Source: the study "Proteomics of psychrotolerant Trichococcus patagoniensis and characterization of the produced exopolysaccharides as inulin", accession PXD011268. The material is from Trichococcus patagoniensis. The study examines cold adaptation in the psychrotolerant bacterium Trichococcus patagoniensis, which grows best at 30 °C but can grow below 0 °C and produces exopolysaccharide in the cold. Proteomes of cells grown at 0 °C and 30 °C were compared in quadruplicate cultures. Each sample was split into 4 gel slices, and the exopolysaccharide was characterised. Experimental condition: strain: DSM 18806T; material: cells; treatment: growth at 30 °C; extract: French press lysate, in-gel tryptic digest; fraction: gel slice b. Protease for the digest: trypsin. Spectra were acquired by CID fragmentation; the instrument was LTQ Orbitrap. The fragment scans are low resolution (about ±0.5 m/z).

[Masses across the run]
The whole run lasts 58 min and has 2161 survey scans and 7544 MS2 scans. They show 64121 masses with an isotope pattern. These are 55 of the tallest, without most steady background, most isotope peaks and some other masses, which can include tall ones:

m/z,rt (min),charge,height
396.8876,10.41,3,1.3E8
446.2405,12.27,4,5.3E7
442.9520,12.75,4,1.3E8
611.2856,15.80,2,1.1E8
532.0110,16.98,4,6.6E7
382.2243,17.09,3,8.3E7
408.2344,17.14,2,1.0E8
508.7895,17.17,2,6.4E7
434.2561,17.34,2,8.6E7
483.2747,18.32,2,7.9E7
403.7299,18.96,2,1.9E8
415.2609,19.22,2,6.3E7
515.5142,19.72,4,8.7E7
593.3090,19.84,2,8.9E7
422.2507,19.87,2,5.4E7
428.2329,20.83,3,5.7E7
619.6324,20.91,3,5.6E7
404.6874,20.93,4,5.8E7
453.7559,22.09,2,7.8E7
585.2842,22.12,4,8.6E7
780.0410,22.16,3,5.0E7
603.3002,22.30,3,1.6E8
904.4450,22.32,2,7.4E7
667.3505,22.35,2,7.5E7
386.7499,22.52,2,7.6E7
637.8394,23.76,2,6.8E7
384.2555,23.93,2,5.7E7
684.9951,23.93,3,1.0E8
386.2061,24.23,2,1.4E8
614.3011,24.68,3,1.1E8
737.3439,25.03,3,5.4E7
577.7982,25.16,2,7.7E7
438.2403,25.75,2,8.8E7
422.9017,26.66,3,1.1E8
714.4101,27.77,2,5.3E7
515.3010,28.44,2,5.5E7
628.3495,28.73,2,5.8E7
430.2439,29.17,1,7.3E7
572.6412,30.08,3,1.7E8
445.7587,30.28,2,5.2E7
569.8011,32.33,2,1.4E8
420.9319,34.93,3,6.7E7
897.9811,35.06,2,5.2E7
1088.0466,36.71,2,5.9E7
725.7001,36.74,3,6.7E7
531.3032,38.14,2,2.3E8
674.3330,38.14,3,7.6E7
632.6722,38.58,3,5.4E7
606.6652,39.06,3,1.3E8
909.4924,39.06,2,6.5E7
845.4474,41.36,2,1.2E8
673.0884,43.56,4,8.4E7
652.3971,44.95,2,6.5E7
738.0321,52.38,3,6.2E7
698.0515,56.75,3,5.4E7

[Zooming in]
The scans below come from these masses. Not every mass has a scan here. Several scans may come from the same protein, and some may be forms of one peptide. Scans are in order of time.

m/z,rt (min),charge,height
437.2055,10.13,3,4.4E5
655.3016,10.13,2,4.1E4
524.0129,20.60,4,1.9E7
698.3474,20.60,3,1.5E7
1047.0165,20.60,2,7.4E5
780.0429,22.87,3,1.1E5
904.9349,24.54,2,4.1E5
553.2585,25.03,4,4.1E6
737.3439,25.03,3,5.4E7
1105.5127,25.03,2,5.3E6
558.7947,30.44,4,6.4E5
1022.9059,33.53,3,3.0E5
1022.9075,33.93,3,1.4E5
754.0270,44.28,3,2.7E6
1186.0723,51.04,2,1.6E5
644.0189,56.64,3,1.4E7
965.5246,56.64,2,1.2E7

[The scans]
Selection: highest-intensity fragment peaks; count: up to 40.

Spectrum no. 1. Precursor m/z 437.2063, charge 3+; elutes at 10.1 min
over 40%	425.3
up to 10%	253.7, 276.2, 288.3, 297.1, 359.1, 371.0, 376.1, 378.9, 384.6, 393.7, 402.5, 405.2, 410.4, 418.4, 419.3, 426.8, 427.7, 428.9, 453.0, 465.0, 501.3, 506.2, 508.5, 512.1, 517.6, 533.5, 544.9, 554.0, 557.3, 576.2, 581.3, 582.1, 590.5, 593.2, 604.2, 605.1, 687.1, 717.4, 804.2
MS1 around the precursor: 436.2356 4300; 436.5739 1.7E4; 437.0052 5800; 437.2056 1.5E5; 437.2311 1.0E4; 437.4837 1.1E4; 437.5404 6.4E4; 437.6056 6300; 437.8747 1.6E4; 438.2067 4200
Fragment annotation:
mz,ion
253.7,y(4)++
359.1,b(6)++
378.9,y(6)++
405.2,y(3)
425.3,b(4)
506.2,y(4)
593.2,y(5)
Top candidate: TSHVEYSTETR
Reliability: very strong, 99%
Also possible: none

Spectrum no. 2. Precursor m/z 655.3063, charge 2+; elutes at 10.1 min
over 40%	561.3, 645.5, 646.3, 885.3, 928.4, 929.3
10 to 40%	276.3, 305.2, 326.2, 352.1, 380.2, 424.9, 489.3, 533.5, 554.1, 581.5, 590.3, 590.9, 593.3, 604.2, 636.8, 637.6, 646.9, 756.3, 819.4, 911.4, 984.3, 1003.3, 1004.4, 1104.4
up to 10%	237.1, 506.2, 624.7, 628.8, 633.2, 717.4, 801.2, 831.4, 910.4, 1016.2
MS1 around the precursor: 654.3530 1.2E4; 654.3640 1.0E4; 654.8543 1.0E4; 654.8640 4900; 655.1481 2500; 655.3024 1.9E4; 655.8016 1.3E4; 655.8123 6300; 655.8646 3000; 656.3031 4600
The same neutral mass as scan 1, at another charge and at about the same time. Recurring here: scan 1's b(4), y(4) and y(5).
Fragment annotation:
mz,ion
276.3,y(2)
326.2,b(3)
424.9,b(4)
506.2,y(4)
554.1,b(5)
561.3,y(9)++
593.3,y(5)
646.3,precursor-H2O++
717.4,b(6)
756.3,y(6)
885.3,y(7)
984.3,y(8)
1016.2,b(9)-H2O
1104.4,y(9)-NH3
Top candidate: TSHVEYSTETR
Reliability: very strong, 99%
Also possible: none

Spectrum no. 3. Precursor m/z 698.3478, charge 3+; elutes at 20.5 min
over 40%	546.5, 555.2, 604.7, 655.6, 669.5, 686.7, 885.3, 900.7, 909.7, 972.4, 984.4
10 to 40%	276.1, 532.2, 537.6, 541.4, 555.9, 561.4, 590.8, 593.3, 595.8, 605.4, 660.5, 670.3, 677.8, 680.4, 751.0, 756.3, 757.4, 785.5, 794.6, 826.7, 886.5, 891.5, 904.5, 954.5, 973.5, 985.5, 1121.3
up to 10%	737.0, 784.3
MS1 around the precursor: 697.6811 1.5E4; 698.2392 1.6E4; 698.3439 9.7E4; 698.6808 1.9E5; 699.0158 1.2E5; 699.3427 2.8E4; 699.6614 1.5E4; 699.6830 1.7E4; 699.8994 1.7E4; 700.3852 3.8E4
Against scan 2, this peptide measures about 783.42 Da heavier. Recurring here: that scan's y(2), y(5), y(6), y(7), y(8) and y(9)++.
Fragment annotation:
mz,ion
276.1,y(2)
546.5,y(14)+++ or b(10)-H2O++
555.2,b(10)++
561.4,y(9)++
593.3,y(5)
595.8,b(11)-H2O++ or y(10)-H2O++
604.7,y(10)++ or b(11)++
655.6,y(17)+++ or y(11)++
660.5,b(12)-H2O++
669.5,b(12)++
751.0,b(13)++
756.3,y(6)
757.4,y(6) isotope
784.3,b(7)
785.5,b(14)-H2O++
794.6,b(14)++
885.3,y(7)
886.5,y(7) isotope
904.5,y(16)++
909.7,b(16)++
972.4,b(9)
973.5,b(9) isotope
984.4,y(8)
985.5,y(8) isotope
1121.3,y(9)
Top candidate: ERGITINTSHVEYSTETR
Reliability: very strong, 99%
Also possible: none

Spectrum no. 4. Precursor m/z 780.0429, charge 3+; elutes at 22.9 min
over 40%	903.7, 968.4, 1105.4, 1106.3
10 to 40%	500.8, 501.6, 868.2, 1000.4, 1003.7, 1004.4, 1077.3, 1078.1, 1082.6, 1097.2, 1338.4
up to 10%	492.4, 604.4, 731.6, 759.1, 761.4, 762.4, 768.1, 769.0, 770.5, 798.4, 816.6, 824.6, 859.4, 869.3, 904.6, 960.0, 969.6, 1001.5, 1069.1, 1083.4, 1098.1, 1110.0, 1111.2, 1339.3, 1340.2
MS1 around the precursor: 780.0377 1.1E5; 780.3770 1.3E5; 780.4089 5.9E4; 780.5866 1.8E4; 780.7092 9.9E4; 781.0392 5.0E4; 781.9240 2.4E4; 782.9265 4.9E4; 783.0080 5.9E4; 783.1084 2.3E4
Fragment annotation:
mz,ion
500.8,y(8)++
604.4,b(6)
762.4,b(15)++
824.6,y(14)++
868.2,y(15)++
903.7,y(16)++
968.4,b(9) or y(17)++
1000.4,y(8)
1001.5,y(8) isotope
1003.7,y(18)++
1077.3,y(19)++
1082.6,b(20)++
1105.4,y(20)++
1338.4,b(13)
1339.3,b(13) isotope
Top candidate: KGFAEASNYAAIDNAPEERER
Reliability: very strong, 99%
Also possible: none

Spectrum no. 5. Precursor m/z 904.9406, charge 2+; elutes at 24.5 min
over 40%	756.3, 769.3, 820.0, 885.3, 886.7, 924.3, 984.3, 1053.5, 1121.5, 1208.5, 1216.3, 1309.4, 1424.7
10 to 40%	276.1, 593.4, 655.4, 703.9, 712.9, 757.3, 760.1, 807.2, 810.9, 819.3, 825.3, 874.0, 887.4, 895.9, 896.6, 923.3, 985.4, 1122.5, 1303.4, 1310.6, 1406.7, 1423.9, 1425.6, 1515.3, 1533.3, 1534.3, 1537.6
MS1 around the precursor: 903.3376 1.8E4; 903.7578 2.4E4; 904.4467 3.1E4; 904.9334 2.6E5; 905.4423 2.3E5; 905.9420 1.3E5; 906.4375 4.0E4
Compared with scan 3, this peptide measures about 284.15 Da lighter. Shared peaks include that scan's y(2), y(5), y(6), y(7), y(8) and y(9).
Fragment annotation:
mz,ion
276.1,y(2)
593.4,y(5)
655.4,y(11)++
703.9,y(12)-H2O++
712.9,y(12)++
756.3,y(6)
757.3,y(6) isotope
769.3,y(13)++
807.2,b(8)-H2O
810.9,y(14)-H2O++
820.0,y(14)++
825.3,b(8)
885.3,y(7)
895.9,precursor-H2O++
924.3,b(9)
984.3,y(8)
985.4,y(8) isotope
1053.5,b(10)
1121.5,y(9)
1122.5,y(9) isotope
1208.5,y(10)
1216.3,b(11)
1303.4,b(12)
1309.4,y(11)
1424.7,y(12)
1425.6,y(12) isotope
1537.6,y(13)
Top candidate: GITIN(+0.98)TSHVEYSTETR
Reliability: very strong, 98%
Also possible: none

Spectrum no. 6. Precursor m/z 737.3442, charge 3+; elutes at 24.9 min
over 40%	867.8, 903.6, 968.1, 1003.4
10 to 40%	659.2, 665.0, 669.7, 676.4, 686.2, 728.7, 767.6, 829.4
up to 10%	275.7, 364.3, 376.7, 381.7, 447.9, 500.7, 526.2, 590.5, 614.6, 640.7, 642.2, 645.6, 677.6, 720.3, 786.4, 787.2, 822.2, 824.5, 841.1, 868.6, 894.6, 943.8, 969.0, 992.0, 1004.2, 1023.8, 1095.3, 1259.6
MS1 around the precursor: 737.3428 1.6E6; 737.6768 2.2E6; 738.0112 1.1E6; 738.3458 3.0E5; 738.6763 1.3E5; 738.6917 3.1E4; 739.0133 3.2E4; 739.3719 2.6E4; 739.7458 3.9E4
Compared with scan 4, the neutral mass is about 128.10 Da lighter. The peaks in common include scan 4's y(8)++, y(14)++, y(15)++, y(16)++ and y(18)++.
Fragment annotation:
mz,ion
500.7,y(8)++
645.6,y(17)+++
659.2,b(7)-H2O
669.7,y(18)+++
686.2,y(12)++
767.6,y(13)++
824.5,y(14)++
867.8,y(15)++
903.6,y(16)++
968.1,y(17)++
1003.4,y(18)++
1095.3,b(11)
Top candidate: GFAEASNYAAIDNAPEERER
Reliability: very strong, 99%
Also possible: none

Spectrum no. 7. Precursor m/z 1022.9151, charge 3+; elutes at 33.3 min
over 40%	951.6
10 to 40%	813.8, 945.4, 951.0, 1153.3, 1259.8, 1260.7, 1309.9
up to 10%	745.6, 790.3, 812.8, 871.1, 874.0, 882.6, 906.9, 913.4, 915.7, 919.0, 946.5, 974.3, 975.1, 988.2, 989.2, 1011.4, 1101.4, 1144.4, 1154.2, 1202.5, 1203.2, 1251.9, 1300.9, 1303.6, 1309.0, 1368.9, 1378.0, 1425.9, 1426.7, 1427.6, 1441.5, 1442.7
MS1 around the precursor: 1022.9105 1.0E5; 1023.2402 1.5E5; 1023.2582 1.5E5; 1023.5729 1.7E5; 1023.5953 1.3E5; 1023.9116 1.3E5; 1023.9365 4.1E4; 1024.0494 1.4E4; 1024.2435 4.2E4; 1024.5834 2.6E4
Fragment annotation:
mz,ion
813.8,y(16)++
871.1,y(17)++
882.6,b(17)++
951.6,y(28)+++
989.2,y(19)++
1101.4,y(11)
1153.3,y(23)++
1259.8,y(25)++ or b(25)-H2O++
1303.6,y(13)
1309.0,y(26)++
1309.9,b(26)-H2O++
1441.5,b(14)
1442.7,b(14) isotope
Top candidate: SKPHVNVGTIGHVDHGKTTLTAAITTVLAK
Reliability: very strong, 99%
Also possible: none

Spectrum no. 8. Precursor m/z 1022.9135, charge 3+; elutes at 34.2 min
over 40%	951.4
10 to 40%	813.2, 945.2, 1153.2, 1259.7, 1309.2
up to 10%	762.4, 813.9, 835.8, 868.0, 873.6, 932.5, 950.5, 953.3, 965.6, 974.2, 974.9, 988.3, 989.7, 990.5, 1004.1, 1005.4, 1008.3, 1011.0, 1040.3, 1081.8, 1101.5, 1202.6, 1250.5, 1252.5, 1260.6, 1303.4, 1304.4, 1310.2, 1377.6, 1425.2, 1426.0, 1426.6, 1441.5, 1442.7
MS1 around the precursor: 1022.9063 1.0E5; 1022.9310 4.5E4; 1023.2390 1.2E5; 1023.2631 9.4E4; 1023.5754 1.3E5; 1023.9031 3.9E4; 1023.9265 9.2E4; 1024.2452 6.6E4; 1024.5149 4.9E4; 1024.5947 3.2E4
Same precursor as scan 7. The peaks in common include that scan's b(14), y(11), y(13), y(23)++, y(26)++ and y(28)+++.
Fragment annotation:
mz,ion
762.4,b(7)
813.2,y(16)++
945.2,y(28)-H2O+++
951.4,y(28)+++
1101.5,y(11)
1153.2,y(23)++
1202.6,y(12) or y(24)++
1259.7,y(25)++ or b(25)-H2O++
1303.4,y(13)
1304.4,y(13) isotope
1309.2,y(26)++
1377.6,y(27)++
1425.2,b(28)++
1441.5,b(14)
Top candidate: SKPHVNVGTIGHVDHGKTTLTAAITTVLAK
Reliability: strong, 90%
Also possible: none

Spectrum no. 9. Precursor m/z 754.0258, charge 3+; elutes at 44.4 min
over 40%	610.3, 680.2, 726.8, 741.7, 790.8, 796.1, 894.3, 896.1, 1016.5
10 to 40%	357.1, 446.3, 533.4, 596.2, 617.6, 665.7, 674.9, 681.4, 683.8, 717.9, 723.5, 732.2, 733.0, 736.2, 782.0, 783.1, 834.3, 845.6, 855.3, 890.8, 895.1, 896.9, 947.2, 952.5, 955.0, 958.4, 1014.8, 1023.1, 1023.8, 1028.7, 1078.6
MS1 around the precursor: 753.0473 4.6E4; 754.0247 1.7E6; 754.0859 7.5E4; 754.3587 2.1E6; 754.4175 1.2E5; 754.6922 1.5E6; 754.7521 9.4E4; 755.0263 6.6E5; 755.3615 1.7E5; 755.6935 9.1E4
Fragment annotation:
mz,ion
446.3,y(4)
533.4,y(5)
610.3,b(10)-H2O++
617.6,y(11)++
680.2,y(6)
683.8,b(11)++
732.2,b(12)-H2O++
741.7,b(12)++
790.8,b(13)++
845.6,y(14)++
855.3,b(14)-H2O++
894.3,y(8)
895.1,y(8) isotope
958.4,y(16)++
1014.8,b(17)++
Top candidate: QTDKPFM(+15.99)M(+31.99)PIEDVFSITGR
Reliability: moderate, 80%
Also possible: none

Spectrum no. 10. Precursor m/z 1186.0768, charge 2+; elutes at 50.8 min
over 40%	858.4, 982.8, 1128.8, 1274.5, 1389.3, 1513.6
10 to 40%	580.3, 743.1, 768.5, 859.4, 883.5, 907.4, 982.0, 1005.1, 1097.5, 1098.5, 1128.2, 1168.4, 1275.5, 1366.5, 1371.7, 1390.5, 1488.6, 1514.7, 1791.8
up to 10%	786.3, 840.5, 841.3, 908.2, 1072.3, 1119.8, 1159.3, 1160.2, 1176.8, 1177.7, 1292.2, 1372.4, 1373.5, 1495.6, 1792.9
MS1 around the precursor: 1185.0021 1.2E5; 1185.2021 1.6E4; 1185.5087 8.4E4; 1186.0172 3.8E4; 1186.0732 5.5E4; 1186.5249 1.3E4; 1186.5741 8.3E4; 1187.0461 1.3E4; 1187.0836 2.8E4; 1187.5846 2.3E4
Fragment annotation: no ion series assigned
Top candidate: unknown

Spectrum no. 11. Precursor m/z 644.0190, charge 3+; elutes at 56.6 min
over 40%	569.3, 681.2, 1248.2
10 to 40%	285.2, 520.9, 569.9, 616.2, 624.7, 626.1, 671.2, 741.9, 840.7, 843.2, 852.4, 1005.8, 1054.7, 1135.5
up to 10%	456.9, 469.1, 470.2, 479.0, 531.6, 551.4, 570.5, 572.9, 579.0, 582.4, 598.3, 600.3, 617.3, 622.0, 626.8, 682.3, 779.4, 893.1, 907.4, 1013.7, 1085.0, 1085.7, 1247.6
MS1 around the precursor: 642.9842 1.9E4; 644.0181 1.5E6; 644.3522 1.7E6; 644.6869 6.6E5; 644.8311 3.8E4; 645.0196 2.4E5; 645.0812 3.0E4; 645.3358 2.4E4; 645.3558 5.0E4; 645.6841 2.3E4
Fragment annotation:
mz,ion
285.2,y(5)++
469.1,b(4)
569.3,y(5)
600.3,b(5)
616.2,b(11)-NH3++ or b(11)-H2O++
624.7,b(11)++
671.2,b(6)
681.2,b(12)++
741.9,b(7)
843.2,y(15)-H2O++
852.4,y(15)++
1248.2,b(11)
Top candidate: ILELMAAVDEYIPTPVR
Reliability: very strong, 99%
Also possible: none

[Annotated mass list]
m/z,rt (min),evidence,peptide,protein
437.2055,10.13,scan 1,TSHVEYSTETR,tuf
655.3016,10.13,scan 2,TSHVEYSTETR,tuf
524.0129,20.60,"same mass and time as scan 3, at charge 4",ERGITINTSHVEYSTETR,tuf
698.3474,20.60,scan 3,ERGITINTSHVEYSTETR,tuf
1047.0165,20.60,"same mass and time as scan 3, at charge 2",ERGITINTSHVEYSTETR,tuf
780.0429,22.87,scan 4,KGFAEASNYAAIDNAPEERER,tuf
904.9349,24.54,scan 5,GITIN(+0.98)TSHVEYSTETR,tuf
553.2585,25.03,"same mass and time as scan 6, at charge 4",GFAEASNYAAIDNAPEERER,tuf
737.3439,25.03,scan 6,GFAEASNYAAIDNAPEERER,tuf
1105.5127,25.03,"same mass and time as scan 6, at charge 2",GFAEASNYAAIDNAPEERER,tuf
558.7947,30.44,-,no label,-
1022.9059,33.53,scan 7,SKPHVNVGTIGHVDHGKTTLTAAITTVLAK,tuf
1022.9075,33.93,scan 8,SKPHVNVGTIGHVDHGKTTLTAAITTVLAK,tuf
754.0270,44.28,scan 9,QTDKPFM(+15.99)M(+31.99)PIEDVFSITGR (uncertain),"tuf, if the peptide is right"
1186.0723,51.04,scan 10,no label,-
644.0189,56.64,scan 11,ILELMAAVDEYIPTPVR,tuf
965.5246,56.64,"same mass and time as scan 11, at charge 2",ILELMAAVDEYIPTPVR,tuf

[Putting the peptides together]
- Scans 1, 2, 3, 4, 5, 6, 7, 8 and 11: 7 peptides of Elongation factor Tu (tuf, A0A2T5IP87). These scans cover residues 9-75 and 189-205 of its 395 residues. Scan 9 may belong here too.